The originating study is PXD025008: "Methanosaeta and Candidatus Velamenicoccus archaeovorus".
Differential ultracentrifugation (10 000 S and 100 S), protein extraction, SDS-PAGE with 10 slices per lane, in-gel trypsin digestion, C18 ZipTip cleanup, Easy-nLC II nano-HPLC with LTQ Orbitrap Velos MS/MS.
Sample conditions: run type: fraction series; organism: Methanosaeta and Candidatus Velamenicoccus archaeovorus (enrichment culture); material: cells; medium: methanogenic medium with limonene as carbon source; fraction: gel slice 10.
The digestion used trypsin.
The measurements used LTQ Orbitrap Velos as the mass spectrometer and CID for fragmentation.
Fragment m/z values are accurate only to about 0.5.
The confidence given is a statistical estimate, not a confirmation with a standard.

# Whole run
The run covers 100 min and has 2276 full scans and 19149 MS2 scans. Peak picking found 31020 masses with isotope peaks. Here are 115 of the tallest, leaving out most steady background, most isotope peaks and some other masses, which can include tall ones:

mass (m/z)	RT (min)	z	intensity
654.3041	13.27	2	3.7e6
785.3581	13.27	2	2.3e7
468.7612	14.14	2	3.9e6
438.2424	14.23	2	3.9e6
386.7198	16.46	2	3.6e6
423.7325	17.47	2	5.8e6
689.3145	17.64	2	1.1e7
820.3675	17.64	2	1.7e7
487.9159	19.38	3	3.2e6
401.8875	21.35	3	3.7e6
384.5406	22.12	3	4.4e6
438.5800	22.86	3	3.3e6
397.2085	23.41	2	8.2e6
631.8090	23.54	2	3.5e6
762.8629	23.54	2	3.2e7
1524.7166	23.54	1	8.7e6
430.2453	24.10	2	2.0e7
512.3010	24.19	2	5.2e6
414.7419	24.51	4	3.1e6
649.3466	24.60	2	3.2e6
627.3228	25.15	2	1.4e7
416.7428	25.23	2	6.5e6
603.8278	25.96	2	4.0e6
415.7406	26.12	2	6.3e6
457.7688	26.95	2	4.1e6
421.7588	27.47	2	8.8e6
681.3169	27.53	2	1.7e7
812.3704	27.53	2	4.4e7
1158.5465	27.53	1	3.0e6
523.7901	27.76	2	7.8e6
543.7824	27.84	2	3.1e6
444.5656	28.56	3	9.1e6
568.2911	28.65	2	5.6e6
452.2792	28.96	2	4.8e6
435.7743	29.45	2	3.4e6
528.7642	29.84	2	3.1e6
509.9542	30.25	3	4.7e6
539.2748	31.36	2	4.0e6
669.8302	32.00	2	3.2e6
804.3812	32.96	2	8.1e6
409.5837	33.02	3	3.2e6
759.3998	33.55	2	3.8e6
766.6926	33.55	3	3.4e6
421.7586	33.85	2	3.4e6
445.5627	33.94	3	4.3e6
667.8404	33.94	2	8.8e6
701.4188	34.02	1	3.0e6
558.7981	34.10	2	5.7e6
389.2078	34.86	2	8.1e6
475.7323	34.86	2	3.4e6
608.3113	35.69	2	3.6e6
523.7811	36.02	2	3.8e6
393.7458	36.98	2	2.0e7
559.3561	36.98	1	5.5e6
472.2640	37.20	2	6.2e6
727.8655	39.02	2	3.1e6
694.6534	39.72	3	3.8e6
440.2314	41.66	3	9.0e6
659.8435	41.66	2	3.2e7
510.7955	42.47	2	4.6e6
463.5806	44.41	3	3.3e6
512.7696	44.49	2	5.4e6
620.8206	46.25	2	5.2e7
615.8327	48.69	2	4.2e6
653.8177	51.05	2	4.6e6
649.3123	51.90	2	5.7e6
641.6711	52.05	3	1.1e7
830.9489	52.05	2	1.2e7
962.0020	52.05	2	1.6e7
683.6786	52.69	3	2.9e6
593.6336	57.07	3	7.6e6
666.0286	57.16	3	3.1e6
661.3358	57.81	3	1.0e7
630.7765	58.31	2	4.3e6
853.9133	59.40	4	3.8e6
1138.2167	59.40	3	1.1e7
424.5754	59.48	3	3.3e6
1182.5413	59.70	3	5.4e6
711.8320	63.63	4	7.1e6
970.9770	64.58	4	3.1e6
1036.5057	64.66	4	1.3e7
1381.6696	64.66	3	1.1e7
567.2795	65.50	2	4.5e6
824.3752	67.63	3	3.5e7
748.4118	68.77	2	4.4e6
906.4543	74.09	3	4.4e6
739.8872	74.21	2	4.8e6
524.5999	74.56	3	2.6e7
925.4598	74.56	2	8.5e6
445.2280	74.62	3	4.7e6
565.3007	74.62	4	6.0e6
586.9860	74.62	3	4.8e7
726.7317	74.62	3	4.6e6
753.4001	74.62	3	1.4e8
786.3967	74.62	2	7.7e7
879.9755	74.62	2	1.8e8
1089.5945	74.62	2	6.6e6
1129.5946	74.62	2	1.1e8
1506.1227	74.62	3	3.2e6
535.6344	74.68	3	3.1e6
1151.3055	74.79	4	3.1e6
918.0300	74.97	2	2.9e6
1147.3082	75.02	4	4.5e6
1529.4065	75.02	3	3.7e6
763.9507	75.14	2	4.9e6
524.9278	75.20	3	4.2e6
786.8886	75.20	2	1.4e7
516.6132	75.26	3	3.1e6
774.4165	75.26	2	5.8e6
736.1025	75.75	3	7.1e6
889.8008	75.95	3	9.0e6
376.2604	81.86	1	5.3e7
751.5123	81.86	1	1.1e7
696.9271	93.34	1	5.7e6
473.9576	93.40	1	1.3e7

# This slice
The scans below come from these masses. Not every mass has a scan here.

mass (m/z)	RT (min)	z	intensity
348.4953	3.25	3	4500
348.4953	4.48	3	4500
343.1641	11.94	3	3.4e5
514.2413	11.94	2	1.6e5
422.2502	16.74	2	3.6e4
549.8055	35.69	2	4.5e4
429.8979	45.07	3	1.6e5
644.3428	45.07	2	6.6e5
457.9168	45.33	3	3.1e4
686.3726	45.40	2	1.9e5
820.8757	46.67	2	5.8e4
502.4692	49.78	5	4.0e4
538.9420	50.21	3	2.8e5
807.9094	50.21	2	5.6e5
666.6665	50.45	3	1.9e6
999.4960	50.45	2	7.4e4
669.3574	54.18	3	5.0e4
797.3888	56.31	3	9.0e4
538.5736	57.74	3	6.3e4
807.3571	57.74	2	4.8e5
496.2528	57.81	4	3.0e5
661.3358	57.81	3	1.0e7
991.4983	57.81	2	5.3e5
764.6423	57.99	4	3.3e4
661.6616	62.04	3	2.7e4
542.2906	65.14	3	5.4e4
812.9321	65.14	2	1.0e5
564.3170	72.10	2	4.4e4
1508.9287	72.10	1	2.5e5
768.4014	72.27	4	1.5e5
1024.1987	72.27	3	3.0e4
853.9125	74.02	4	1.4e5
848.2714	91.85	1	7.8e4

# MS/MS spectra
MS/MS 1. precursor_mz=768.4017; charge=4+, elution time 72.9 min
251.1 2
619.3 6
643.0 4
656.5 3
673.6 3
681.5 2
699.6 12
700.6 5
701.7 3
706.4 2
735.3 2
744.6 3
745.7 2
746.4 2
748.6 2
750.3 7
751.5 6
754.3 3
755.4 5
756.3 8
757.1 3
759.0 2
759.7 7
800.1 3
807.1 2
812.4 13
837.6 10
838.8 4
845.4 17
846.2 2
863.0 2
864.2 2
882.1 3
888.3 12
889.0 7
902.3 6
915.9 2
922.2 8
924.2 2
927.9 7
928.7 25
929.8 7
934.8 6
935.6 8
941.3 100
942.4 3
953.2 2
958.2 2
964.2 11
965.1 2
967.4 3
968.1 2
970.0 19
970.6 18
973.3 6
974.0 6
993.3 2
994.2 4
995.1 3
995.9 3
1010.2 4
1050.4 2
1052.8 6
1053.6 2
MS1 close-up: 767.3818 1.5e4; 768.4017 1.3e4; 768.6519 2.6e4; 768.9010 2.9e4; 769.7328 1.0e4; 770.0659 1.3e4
Fragment assignments: 619.3 is b6-H2O; 656.5 is y6; 699.6 is b13++ or y12++; 756.3 is y13++; 812.4 is y21+++; 837.6 is y14++ or b15++; 845.4 is y22+++; 888.3 is y23+++; 902.3 is y15++; 922.2 is y24+++; 941.3 is y25+++; 964.2 is y26-H2O+++ or y26-NH3+++; 967.4 is b9; 1052.8 is y18++
Top candidate: YSGTEVTTKDGEEYLIVREEDILAIVK [near certain]

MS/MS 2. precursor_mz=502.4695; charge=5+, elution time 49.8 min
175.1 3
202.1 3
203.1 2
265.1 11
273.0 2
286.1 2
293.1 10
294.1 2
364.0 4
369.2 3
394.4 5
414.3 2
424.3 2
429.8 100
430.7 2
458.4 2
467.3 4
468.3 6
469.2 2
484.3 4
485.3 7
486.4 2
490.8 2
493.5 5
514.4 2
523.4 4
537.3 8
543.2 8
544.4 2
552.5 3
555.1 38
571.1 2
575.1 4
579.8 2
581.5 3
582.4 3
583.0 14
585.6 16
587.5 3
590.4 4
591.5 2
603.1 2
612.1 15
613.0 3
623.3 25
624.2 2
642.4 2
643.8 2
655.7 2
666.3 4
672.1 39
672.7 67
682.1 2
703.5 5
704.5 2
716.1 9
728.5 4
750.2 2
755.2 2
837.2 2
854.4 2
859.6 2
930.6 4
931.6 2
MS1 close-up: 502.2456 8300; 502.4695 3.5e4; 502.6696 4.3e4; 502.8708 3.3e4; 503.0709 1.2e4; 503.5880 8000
Fragment assignments: 265.1 is a2; 293.1 is b2; 364.0 is b3; 429.8 is y11+++; 585.6 is y15+++; 587.5 is y10++; 612.1 is b10++; 623.3 is y16+++; 672.1 is y17+++ or y6; 716.1 is y18+++; 854.4 is b7
Top candidate: YEAMFIVRPDLKEEDKNAVLK [near certain]

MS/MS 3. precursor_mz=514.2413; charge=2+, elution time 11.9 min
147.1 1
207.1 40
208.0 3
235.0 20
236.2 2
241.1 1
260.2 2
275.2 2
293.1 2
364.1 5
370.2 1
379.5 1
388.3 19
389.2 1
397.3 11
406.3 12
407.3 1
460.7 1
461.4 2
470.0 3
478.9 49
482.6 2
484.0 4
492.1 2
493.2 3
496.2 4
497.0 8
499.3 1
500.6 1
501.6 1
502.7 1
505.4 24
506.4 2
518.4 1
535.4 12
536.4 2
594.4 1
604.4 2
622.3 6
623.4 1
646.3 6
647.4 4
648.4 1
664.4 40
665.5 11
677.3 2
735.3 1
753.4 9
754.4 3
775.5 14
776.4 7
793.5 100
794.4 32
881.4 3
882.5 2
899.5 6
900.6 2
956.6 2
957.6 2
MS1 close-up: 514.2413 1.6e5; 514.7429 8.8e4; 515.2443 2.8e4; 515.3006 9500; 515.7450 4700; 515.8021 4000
Fragment assignments: 207.1 is a2; 235.0 is b2; 275.2 is y2; 364.1 is b3; 388.3 is y3-H2O; 389.2 is y3-H2O isotope; 397.3 is y6++; 406.3 is y3; 407.3 is y3 isotope; 478.9 is y7++; 493.2 is b4; 505.4 is parent-H2O++; 535.4 is y4; 536.4 is y4 isotope; 622.3 is b5; 623.4 is b5 isotope; 646.3 is y5-H2O; 664.4 is y5; 665.5 is y5 isotope; 753.4 is b6; 754.4 is b6 isotope; 775.5 is y6-H2O; 793.5 is y6; 794.4 is y6 isotope; 881.4 is b7; 882.5 is b7 isotope; 956.6 is y7
Top candidate: AYEEEMKK [near certain]

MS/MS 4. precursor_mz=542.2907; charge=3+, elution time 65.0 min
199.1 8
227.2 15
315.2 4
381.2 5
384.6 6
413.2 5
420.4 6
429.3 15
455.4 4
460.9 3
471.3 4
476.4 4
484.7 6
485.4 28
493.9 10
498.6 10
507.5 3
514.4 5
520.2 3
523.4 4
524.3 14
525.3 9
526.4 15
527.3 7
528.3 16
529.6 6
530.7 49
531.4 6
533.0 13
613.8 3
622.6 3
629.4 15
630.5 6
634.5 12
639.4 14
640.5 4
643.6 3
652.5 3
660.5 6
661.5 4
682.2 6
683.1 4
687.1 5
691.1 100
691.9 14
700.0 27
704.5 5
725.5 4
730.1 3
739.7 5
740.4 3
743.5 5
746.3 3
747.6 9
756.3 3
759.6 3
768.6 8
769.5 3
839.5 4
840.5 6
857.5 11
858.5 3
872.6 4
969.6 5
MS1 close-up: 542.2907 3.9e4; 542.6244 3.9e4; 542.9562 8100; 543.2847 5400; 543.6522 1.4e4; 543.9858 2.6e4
Fragment assignments: 227.2 is b2; 381.2 is y3; 429.3 is y7++; 455.4 is b4; 493.9 is y8++; 526.4 is b5; 527.3 is b5 isotope; 528.3 is y4; 629.4 is y5; 630.5 is y5 isotope; 634.5 is y11-H2O++; 639.4 is b6; 640.5 is b6 isotope; 691.1 is y12-H2O++; 700.0 is y12++; 704.5 is b12++; 743.5 is y6; 747.6 is y13-H2O++; 768.6 is b7; 769.5 is b7 isotope; 857.5 is y7; 858.5 is y7 isotope
Top candidate: ILIDALENNTFYAK [near certain]

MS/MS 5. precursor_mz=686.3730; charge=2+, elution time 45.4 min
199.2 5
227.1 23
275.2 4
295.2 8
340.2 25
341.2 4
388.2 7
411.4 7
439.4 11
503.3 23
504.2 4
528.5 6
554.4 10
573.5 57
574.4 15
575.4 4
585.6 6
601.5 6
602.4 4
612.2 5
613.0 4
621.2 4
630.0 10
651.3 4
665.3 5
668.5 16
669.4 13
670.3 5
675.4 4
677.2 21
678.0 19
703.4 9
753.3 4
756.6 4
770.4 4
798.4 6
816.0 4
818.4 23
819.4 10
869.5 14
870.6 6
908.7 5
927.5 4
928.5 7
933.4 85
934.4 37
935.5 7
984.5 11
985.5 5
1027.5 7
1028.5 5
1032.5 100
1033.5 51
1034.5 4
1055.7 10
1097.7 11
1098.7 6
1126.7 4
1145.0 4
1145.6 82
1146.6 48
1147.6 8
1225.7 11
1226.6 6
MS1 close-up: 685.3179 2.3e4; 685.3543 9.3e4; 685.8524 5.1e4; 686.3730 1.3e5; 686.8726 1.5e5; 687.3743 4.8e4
Fragment assignments: 199.2 is a2; 227.1 is b2; 275.2 is y2; 340.2 is b3; 388.2 is y3; 411.4 is a4; 439.4 is b4; 503.3 is y4; 504.2 is y4 isotope; 554.4 is b5; 573.5 is y10++; 630.0 is y11++; 651.3 is b6-H2O; 669.4 is b6; 670.3 is b6 isotope; 677.2 is parent-H2O++; 703.4 is y6; 770.4 is a7; 798.4 is b7; 818.4 is y7; 819.4 is y7 isotope; 869.5 is b8; 870.6 is b8 isotope; 933.4 is y8; 934.4 is y8 isotope; 984.5 is b9; 985.5 is b9 isotope; 1032.5 is y9; 1033.5 is y9 isotope; 1097.7 is b10; 1098.7 is b10 isotope; 1145.6 is y10; 1146.6 is y10 isotope; 1225.7 is b11; 1226.6 is b11 isotope
Top candidate: ILIVDDEADIQK [near certain]

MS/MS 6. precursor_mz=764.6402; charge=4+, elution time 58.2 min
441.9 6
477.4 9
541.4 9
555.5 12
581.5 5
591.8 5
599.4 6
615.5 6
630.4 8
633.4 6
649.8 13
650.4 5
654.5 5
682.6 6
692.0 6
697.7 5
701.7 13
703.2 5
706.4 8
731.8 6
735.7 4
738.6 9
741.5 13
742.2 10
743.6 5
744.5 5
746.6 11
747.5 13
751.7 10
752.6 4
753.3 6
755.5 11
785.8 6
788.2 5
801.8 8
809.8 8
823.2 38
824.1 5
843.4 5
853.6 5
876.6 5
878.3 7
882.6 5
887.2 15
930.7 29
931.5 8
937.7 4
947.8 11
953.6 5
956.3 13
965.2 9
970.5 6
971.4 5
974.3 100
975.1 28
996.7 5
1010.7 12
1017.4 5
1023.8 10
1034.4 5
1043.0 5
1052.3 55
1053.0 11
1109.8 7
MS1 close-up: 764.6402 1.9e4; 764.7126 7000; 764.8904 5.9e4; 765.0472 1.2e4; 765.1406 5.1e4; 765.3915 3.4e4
Fragment assignments: 477.4 is b9++; 541.4 is b5; 555.5 is b11++; 633.4 is y5; 649.8 is y16+++; 654.5 is b6; 706.4 is b14++; 738.6 is b20+++; 741.5 is y12++; 746.6 is y6; 788.2 is b15++; 823.2 is y13++; 843.4 is y7; 882.6 is b8; 887.2 is y14++; 930.7 is y15++; 974.3 is y16++; 1010.7 is b10; 1023.8 is y17++; 1052.3 is y18++; 1109.8 is b11
Top candidate: KIDALINNAGVSSQYPFHEQPLEDIEK [near certain]

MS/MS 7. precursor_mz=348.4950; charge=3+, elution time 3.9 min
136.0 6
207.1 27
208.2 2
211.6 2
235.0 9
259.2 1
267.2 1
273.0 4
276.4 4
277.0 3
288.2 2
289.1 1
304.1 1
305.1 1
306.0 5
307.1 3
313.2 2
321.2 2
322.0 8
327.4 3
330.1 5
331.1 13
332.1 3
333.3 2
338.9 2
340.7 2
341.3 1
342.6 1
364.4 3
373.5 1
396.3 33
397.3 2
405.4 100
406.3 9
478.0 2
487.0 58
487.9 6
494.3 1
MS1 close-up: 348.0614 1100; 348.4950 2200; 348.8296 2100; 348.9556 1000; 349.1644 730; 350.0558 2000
Compared with scan 3, the neutral mass is about 16.00 Da heavier. The peaks in common include scan 3's b2. Moved by the same mass, divided by the ion's charge: that scan's y6++ to 405.4, y7++ to 487.0.
Fragment assignments: 136.0 is imm Y; 207.1 is a2; 235.0 is b2; 276.4 is y4++; 396.3 is y6-H2O++; 405.4 is y6++; 487.0 is y7++
Top candidate: AYEEEM(ox)KK [very likely]

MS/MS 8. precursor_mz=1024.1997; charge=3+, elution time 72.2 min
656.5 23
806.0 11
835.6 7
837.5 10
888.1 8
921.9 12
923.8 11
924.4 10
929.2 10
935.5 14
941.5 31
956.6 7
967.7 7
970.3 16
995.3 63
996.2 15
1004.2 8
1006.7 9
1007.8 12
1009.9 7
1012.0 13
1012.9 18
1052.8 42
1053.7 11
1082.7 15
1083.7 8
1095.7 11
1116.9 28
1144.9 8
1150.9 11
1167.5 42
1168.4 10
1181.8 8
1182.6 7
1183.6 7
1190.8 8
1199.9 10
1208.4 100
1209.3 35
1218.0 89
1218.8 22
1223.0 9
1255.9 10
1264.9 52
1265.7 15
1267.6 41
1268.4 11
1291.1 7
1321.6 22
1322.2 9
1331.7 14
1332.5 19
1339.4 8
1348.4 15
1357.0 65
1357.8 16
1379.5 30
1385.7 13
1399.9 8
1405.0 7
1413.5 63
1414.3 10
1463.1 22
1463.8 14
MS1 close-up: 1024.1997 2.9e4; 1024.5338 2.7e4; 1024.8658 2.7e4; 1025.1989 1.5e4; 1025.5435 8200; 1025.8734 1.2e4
Same neutral mass as scan 1, at another charge. Recurring here: scan 1's b9, y6, y18++ and y23+++.
Fragment assignments: 656.5 is y6; 837.5 is b15++ or y14++; 888.1 is y23+++; 967.7 is b9; 995.3 is y17++; 1052.8 is y18++; 1082.7 is b10; 1083.7 is b10 isotope; 1116.9 is y19++; 1150.9 is b20++; 1167.5 is y20++; 1208.4 is b21++; 1218.0 is y21++; 1264.9 is b22++; 1267.6 is y22++; 1321.6 is b23++; 1331.7 is y23++; 1357.0 is b24++; 1413.5 is b25++; 1463.1 is b26++
Top candidate: YSGTEVTTKDGEEYLIVREEDILAIVK [near certain]

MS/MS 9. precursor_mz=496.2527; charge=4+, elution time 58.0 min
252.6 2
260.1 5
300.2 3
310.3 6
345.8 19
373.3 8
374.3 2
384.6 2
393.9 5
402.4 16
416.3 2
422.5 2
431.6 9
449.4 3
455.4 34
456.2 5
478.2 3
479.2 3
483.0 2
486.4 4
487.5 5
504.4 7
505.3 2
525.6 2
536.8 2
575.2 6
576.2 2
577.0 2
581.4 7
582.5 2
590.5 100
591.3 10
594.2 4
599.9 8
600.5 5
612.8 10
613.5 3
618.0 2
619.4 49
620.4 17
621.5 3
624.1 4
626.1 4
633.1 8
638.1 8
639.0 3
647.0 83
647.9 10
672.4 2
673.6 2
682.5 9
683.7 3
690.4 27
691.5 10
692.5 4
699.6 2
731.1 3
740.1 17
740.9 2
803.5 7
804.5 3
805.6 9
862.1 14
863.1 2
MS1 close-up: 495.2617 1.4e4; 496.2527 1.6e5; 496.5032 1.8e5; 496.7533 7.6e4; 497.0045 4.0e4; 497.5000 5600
Fragment assignments: 260.1 is y2; 345.8 is y6++; 373.3 is y3; 374.3 is y3 isotope; 402.4 is y7++; 504.4 is y4; 505.3 is y4 isotope; 590.5 is b11++; 619.4 is y5; 620.4 is y5 isotope; 638.1 is b12-H2O++; 647.0 is b12++; 682.5 is b13++; 690.4 is y6; 691.5 is y6 isotope; 740.1 is b14++ or y13-H2O++; 803.5 is y7; 804.5 is y7 isotope; 805.6 is b15++; 862.1 is b16++ or y15-H2O++
Top candidate: IAGDELEHQGELADMIIK [near certain]

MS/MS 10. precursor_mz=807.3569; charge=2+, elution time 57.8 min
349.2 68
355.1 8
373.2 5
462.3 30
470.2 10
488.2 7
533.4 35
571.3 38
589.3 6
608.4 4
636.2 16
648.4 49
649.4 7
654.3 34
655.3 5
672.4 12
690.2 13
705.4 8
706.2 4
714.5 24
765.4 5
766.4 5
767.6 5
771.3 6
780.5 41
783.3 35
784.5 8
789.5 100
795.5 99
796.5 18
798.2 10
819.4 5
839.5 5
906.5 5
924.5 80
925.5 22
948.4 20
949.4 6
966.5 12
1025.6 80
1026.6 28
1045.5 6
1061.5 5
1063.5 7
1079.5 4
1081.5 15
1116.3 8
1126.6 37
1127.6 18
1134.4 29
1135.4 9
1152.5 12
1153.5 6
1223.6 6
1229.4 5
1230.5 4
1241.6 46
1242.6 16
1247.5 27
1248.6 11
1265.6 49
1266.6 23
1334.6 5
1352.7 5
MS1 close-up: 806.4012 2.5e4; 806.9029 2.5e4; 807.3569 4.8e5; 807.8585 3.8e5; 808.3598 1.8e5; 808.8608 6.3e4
Fragment assignments: 349.2 is y3; 355.1 is b3-H2O; 373.2 is b3; 462.3 is y4; 470.2 is b4-H2O; 488.2 is b4; 533.4 is y5; 571.3 is b5-H2O; 589.3 is b5; 648.4 is y6; 649.4 is y6 isotope; 672.4 is b6-H2O; 690.2 is b6; 705.4 is y12-H2O++; 714.5 is y12++; 795.5 is y7; 796.5 is y7 isotope; 798.2 is parent-H2O++; 819.4 is b7; 906.5 is y8-H2O; 924.5 is y8; 925.5 is y8 isotope; 948.4 is b8-H2O; 966.5 is b8; 1025.6 is y9; 1026.6 is y9 isotope; 1063.5 is b9-H2O; 1081.5 is b9; 1126.6 is y10; 1127.6 is y10 isotope; 1134.4 is b10-H2O; 1135.4 is b10-H2O isotope; 1152.5 is b10; 1153.5 is b10 isotope; 1223.6 is y11-H2O; 1241.6 is y11; 1242.6 is y11 isotope; 1247.5 is b11-H2O; 1248.6 is b11-H2O isotope; 1265.6 is b11; 1266.6 is b11 isotope; 1334.6 is b12-H2O; 1352.7 is b12
Top candidate: EGWDTTEFDAISSR [near certain]

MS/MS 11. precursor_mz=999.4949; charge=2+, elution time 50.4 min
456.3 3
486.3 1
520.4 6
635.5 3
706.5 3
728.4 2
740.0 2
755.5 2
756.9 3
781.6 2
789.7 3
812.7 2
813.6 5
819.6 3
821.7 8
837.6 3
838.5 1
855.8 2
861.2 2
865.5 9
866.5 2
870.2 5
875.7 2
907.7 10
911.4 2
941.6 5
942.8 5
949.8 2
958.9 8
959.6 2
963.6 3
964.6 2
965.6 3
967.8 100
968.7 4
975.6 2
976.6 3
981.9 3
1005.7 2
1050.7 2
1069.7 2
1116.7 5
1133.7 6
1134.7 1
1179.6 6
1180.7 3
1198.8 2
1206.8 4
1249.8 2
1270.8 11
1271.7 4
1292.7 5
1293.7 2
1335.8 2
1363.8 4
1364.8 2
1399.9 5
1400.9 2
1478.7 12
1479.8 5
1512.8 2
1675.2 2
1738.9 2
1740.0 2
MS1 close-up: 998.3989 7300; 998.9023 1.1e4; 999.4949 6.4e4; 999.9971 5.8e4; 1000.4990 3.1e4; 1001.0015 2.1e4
Against scan 9, the neutral mass is about 15.99 Da heavier. Moved by the same mass: scan 9's y4 to 520.4, y5 to 635.5, y6 to 706.5, y7 to 819.6.
Fragment assignments: 520.4 is y4; 635.5 is y5; 706.5 is y6; 728.4 is b7; 756.9 is y13++; 819.6 is y7; 821.7 is y14++; 837.6 is a8; 865.5 is b8; 866.5 is b8 isotope; 907.7 is y16++; 965.6 is a9; 975.6 is b9-H2O; 976.6 is b9-NH3; 1116.7 is y10-NH3; 1133.7 is y10; 1134.7 is y10 isotope; 1179.6 is b11; 1180.7 is b11 isotope; 1270.8 is y11; 1271.7 is y11 isotope; 1292.7 is b12; 1293.7 is b12 isotope; 1363.8 is b13; 1364.8 is b13 isotope; 1399.9 is y12; 1400.9 is y12 isotope; 1478.7 is b14; 1479.8 is b14 isotope
Top candidate: IAGDELEHQGELADM(ox)IIK [near certain]

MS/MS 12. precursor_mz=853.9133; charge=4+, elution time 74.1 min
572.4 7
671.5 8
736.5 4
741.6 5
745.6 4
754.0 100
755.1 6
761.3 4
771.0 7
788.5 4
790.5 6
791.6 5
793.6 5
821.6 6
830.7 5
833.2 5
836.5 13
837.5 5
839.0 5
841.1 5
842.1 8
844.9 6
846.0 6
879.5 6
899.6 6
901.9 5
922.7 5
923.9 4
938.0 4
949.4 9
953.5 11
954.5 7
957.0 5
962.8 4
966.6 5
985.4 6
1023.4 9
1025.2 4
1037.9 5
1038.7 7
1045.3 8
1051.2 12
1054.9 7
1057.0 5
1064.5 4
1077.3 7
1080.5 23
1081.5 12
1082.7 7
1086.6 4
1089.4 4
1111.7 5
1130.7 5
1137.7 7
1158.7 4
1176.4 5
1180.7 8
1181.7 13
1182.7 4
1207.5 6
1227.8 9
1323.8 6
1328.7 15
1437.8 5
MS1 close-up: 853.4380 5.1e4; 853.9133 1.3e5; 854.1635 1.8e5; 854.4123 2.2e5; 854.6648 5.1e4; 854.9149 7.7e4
Fragment assignments: no assignments
Top candidate: unidentified

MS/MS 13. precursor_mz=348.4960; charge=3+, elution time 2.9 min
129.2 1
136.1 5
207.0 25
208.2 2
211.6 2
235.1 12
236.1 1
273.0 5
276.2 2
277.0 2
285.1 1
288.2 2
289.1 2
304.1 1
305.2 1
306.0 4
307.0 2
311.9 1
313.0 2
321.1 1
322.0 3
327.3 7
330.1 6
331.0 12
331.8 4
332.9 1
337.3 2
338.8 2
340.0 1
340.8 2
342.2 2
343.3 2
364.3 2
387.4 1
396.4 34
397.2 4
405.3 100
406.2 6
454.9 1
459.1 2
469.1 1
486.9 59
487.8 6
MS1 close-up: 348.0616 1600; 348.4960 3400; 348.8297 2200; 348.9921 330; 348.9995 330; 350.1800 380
Same precursor as scan 7. Recurring here: that scan's b2, y4++, y6++ and y7++.
Fragment assignments: 136.1 is imm Y; 207.0 is a2; 235.1 is b2; 276.2 is y4++; 340.8 is y5++; 396.4 is y6-H2O++; 405.3 is y6++; 486.9 is y7++
Top candidate: AYEEEM(ox)KK [very likely]

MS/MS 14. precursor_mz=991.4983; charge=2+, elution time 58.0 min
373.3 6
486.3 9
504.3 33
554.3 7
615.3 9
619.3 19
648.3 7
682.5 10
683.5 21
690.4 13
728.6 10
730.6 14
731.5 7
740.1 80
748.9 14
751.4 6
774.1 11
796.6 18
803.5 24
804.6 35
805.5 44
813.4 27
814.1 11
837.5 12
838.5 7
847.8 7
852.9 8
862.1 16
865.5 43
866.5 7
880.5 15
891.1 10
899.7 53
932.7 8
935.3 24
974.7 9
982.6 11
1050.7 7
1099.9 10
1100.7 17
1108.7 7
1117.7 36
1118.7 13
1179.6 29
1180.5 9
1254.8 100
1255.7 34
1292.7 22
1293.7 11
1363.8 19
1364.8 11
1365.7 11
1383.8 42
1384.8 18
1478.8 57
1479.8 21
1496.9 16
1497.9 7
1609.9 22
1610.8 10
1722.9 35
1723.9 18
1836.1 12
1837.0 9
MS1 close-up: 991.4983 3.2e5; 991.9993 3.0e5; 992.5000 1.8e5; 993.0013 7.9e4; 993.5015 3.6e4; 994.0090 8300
Same neutral mass as scan 9, at another charge and at about the same time. Shared peaks include that scan's b13++, b15++, y3, y4, y6 and y7.
Fragment assignments: 373.3 is y3; 486.3 is b5; 504.3 is y4; 682.5 is b13++; 683.5 is y12-H2O++; 690.4 is y6; 728.6 is b7; 740.1 is b14++ or y13-H2O++; 748.9 is y13++; 803.5 is y7; 804.6 is y14-H2O++; 805.5 is b15++; 813.4 is y14++; 837.5 is a8; 852.9 is b16-H2O++; 862.1 is b16++ or y15-H2O++; 865.5 is b8; 866.5 is b8 isotope; 899.7 is y16++; 932.7 is y8; 935.3 is y17++; 982.6 is parent-H2O++; 1050.7 is b10; 1100.7 is y10-NH3; 1117.7 is y10; 1118.7 is y10 isotope; 1179.6 is b11; 1180.5 is b11 isotope; 1254.8 is y11; 1255.7 is y11 isotope; 1292.7 is b12; 1293.7 is b12 isotope; 1363.8 is b13; 1364.8 is b13 isotope; 1383.8 is y12; 1384.8 is y12 isotope; 1478.8 is b14; 1496.9 is y13; 1497.9 is y13 isotope; 1609.9 is b15; 1610.8 is b15 isotope; 1722.9 is b16; 1836.1 is b17; 1837.0 is b17 isotope
Top candidate: IAGDELEHQGELADMIIK [near certain]

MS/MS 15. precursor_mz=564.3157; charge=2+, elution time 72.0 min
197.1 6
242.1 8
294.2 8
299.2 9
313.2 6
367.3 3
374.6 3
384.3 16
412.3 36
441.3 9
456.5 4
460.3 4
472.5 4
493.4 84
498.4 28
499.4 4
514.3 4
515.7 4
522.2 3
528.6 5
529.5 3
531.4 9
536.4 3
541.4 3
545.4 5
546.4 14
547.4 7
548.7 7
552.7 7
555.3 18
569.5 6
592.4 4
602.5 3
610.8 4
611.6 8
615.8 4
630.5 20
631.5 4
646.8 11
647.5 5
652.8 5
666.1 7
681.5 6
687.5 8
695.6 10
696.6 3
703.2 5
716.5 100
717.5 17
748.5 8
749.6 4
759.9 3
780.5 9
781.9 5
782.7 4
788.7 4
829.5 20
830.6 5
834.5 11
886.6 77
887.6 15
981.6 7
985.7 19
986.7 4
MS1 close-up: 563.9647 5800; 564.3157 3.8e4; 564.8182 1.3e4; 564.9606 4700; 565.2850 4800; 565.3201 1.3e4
Fragment assignments: 242.1 is b3; 294.2 is y2; 299.2 is b4; 412.3 is b5; 441.3 is y3; 493.4 is y9++; 498.4 is y4; 499.4 is y4 isotope; 531.4 is a6; 541.4 is b6-H2O; 555.3 is parent-H2O++; 569.5 is y5; 602.5 is a7; 630.5 is b7; 631.5 is b7 isotope; 687.5 is b8; 716.5 is y6; 717.5 is y6 isotope; 829.5 is y7; 830.6 is y7 isotope; 834.5 is b9; 886.6 is y8; 887.6 is y8 isotope; 981.6 is b10; 985.7 is y9; 986.7 is y9 isotope
Top candidate: AAVGIFAGFFK [near certain]

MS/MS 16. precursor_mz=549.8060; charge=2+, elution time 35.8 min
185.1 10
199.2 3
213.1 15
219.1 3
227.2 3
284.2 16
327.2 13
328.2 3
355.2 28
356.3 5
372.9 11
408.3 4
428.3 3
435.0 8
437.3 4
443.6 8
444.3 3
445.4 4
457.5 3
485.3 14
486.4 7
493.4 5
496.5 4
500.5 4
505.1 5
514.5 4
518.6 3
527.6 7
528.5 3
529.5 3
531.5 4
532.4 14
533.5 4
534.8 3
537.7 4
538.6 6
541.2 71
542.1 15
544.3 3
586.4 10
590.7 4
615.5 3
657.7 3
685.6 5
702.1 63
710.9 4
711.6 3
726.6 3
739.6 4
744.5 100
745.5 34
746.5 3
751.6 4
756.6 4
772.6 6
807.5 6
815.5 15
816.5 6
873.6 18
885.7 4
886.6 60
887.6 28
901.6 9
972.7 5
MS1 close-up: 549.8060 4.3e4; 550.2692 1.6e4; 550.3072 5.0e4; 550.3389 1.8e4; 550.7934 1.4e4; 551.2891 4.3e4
Fragment assignments: 185.1 is a2; 213.1 is b2; 284.2 is b3; 327.2 is a4; 355.2 is b4; 356.3 is b4 isotope; 372.9 is y6++; 435.0 is y8-H2O++; 541.2 is parent-H2O++; 739.6 is b7; 744.5 is y6; 745.5 is y6 isotope; 815.5 is y7; 816.5 is y7 isotope; 886.6 is y8; 887.6 is y8 isotope
Top candidate: LVAAPTWANR [near certain]

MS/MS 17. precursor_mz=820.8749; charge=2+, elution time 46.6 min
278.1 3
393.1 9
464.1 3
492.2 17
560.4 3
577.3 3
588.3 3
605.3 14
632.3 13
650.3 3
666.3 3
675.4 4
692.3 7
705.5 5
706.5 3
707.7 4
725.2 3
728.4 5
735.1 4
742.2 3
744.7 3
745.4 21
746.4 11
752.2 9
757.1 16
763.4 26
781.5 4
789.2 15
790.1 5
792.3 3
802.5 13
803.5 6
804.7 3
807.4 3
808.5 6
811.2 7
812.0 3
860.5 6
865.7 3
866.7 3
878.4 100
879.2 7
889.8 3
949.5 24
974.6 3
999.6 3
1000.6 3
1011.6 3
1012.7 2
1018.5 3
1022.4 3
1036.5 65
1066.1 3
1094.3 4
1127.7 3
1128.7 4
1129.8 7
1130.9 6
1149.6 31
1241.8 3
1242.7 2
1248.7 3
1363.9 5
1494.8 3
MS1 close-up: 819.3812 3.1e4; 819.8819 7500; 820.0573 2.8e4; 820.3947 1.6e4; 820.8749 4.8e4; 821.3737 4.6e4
Fragment assignments: 278.1 is b2; 393.1 is b3; 492.2 is b4; 577.3 is a5; 588.3 is b5-NH3; 605.3 is b5; 666.3 is y6; 675.4 is b6-NH3; 692.3 is b6; 745.4 is b7-H2O; 763.4 is b7; 781.5 is y7; 812.0 is parent-H2O++; 878.4 is y8; 949.5 is y9; 1018.5 is y10-H2O; 1036.5 is y10; 1149.6 is y11; 1248.7 is y12; 1494.8 is b14
Top candidate: NYDVISAPN(deam)GEEGFK [very likely]

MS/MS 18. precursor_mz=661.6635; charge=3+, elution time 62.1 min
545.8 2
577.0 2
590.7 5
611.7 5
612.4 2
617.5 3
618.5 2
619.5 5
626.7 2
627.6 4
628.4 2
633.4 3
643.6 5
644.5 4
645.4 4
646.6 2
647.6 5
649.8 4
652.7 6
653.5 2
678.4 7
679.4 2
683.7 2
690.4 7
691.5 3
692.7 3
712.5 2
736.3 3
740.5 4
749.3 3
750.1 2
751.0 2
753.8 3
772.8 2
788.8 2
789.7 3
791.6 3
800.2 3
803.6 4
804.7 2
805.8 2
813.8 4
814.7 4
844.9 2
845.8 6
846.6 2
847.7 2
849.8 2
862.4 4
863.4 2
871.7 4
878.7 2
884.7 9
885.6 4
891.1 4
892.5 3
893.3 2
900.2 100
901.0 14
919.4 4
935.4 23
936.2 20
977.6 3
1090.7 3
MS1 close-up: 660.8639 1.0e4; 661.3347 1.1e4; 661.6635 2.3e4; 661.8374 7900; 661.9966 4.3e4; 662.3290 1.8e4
Compared with scan 14, the neutral mass is about 0.99 Da heavier. The peaks in common include scan 14's y6, y7, y16++ and y17++.
Fragment assignments: 690.4 is y6; 691.5 is y6 isotope; 803.6 is y7; 804.7 is y7 isotope; 900.2 is y16++; 935.4 is y17++
Top candidate: IAGDELEHQ(deam)GELADMIIK [very likely]

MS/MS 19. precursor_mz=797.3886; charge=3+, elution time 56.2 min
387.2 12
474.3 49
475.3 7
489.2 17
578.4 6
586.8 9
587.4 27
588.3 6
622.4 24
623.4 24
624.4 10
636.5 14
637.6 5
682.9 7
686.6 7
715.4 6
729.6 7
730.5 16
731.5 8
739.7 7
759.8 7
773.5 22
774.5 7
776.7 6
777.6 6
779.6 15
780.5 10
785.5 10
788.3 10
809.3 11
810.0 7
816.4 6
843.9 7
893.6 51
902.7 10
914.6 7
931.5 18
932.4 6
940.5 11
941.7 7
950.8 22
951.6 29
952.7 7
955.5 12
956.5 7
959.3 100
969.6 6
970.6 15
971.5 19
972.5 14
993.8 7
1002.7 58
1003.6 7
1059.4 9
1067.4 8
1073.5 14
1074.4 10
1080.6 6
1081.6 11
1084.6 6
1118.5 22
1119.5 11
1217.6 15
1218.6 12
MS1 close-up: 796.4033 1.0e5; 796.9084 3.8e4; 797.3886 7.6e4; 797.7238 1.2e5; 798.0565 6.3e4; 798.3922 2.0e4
Fragment assignments: 387.2 is y3; 474.3 is y4; 475.3 is y4 isotope; 587.4 is y5; 588.3 is y5 isotope; 730.5 is y15++; 773.5 is y7; 774.5 is y7 isotope; 809.3 is b17++; 893.6 is b19-H2O++; 902.7 is b19++; 931.5 is b9; 932.4 is b9 isotope; 959.3 is b20++; 1002.7 is b21++; 1073.5 is b11; 1074.4 is b11 isotope
Top candidate: GVESQGM(ox)LLAASDDAGVSVLSPDR [very likely]

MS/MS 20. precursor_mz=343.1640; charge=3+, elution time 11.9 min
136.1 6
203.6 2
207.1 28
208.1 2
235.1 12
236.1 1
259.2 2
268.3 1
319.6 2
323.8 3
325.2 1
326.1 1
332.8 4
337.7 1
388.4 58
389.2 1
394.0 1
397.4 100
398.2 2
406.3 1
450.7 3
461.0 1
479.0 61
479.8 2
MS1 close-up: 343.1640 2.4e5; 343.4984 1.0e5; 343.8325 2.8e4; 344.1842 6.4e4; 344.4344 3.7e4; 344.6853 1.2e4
The same neutral mass as scan 3, at another charge and at about the same time. The peaks in common include that scan's b2, y6++ and y7++.
Fragment assignments: 136.1 is imm Y; 203.6 is y3++; 207.1 is a2; 235.1 is b2; 323.8 is y5-H2O++; 332.8 is y5++; 388.4 is y6-H2O++ or y3-H2O; 397.4 is y6++; 479.0 is y7++
Top candidate: AYEEEMKK [near certain]

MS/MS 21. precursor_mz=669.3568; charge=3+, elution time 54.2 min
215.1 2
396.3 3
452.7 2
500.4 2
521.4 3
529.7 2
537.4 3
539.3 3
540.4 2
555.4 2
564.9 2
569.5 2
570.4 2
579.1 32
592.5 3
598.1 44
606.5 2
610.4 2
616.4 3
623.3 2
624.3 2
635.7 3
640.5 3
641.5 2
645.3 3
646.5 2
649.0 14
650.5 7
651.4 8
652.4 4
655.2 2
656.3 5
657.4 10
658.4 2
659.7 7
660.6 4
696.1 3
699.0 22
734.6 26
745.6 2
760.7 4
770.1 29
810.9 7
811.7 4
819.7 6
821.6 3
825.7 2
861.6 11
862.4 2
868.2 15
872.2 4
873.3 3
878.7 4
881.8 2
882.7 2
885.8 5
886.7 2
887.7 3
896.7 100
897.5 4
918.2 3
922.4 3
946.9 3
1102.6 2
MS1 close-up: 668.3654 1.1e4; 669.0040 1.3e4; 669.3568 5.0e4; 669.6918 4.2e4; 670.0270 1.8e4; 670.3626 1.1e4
Fragment assignments: 215.1 is b2; 521.4 is b6-H2O; 539.3 is b6; 579.1 is y16+++; 598.1 is y17+++; 610.4 is b7; 650.5 is y11++; 699.0 is y12++; 734.6 is y13++; 770.1 is y14++; 819.7 is y15++; 868.2 is y16++; 896.7 is y17++
Top candidate: TLGPVAAPTEVHFVN(deam)DLPK [very likely]

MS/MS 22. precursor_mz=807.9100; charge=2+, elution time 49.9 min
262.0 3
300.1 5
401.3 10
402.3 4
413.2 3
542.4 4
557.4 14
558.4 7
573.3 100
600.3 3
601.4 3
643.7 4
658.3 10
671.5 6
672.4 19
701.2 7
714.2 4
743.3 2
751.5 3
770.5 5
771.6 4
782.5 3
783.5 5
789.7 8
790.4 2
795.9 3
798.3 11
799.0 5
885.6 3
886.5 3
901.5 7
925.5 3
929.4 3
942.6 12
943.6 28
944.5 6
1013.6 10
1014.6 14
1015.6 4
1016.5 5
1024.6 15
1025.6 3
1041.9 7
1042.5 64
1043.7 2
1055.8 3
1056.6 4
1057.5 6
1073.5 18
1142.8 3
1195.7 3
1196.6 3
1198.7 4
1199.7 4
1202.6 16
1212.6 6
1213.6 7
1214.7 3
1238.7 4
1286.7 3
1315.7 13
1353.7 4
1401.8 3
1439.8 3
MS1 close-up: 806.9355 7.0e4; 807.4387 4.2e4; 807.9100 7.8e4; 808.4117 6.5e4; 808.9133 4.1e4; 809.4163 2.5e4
Fragment assignments: 262.0 is y2; 300.1 is b2; 413.2 is b3; 542.4 is b4; 573.3 is y5; 658.3 is y12++; 672.4 is y6; 714.2 is b6; 751.5 is y13++; 782.5 is y7-H2O; 783.5 is y7-NH3; 799.0 is parent-H2O++; 901.5 is y8; 925.5 is b8-H2O; 943.6 is b8; 944.5 is b8 isotope; 1014.6 is a9; 1016.5 is y9; 1024.6 is b9-H2O; 1042.5 is b9; 1043.7 is b9 isotope; 1056.6 is y10-NH3; 1073.5 is y10; 1202.6 is y11; 1238.7 is b11; 1315.7 is y12; 1353.7 is b12
Top candidate: IWLEGDTQVPVDSR [near certain]

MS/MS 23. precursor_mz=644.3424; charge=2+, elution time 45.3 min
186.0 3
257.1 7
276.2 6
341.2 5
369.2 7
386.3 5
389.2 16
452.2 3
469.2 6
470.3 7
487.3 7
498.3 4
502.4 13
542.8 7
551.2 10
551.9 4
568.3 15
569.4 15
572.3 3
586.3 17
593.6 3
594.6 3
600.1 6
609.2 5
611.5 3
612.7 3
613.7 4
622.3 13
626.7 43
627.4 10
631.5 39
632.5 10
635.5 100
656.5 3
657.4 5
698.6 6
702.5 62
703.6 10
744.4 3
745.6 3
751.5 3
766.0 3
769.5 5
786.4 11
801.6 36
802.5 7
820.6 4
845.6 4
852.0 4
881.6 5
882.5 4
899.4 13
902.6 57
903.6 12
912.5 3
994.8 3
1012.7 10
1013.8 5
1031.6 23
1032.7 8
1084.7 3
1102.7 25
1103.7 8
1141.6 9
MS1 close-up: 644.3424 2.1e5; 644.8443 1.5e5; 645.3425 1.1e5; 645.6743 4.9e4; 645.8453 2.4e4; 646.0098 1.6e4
Fragment assignments: 186.0 is b2; 257.1 is b3; 276.2 is y2; 369.2 is b4-NH3; 386.3 is b4; 389.2 is y3; 469.2 is b5-H2O; 470.3 is b5-NH3; 487.3 is b5; 502.4 is y4; 551.9 is y10++; 568.3 is b6-H2O; 586.3 is b6; 631.5 is y5; 632.5 is y5 isotope; 635.5 is parent-H2O++; 657.4 is b7; 702.5 is y6; 703.6 is y6 isotope; 786.4 is b8; 801.6 is y7; 802.5 is y7 isotope; 881.6 is b9-H2O; 899.4 is b9; 902.6 is y8; 903.6 is y8 isotope; 1012.7 is b10; 1013.8 is b10 isotope; 1031.6 is y9; 1032.7 is y9 isotope; 1084.7 is y10-H2O; 1102.7 is y10; 1103.7 is y10 isotope; 1141.6 is b11
Top candidate: ANAETVAEIIEK [near certain]

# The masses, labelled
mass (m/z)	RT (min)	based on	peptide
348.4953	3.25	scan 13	AYEEEM(ox)KK
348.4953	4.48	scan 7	AYEEEM(ox)KK
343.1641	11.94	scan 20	AYEEEMKK
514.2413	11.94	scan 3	AYEEEMKK
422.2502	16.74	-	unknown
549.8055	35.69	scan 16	LVAAPTWANR
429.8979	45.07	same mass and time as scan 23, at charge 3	ANAETVAEIIEK
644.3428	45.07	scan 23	ANAETVAEIIEK
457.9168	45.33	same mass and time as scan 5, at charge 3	ILIVDDEADIQK
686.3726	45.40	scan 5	ILIVDDEADIQK
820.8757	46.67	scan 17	NYDVISAPN(deam)GEEGFK
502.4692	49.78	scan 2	YEAMFIVRPDLKEEDKNAVLK
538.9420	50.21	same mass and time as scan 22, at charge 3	IWLEGDTQVPVDSR
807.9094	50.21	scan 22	IWLEGDTQVPVDSR
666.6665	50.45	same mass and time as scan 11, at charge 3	IAGDELEHQGELADM(ox)IIK
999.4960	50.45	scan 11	IAGDELEHQGELADM(ox)IIK
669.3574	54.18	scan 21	TLGPVAAPTEVHFVN(deam)DLPK
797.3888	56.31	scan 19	GVESQGM(ox)LLAASDDAGVSVLSPDR
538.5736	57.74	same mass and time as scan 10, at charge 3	EGWDTTEFDAISSR
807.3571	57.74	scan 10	EGWDTTEFDAISSR
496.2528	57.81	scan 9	IAGDELEHQGELADMIIK
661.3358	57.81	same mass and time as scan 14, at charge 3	IAGDELEHQGELADMIIK
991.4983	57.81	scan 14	IAGDELEHQGELADMIIK
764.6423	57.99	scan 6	KIDALINNAGVSSQYPFHEQPLEDIEK
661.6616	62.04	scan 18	IAGDELEHQ(deam)GELADMIIK
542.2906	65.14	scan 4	ILIDALENNTFYAK
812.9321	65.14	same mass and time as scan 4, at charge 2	ILIDALENNTFYAK
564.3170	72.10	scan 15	AAVGIFAGFFK
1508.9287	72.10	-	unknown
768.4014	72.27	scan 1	YSGTEVTTKDGEEYLIVREEDILAIVK
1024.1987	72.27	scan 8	YSGTEVTTKDGEEYLIVREEDILAIVK
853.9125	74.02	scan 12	unknown
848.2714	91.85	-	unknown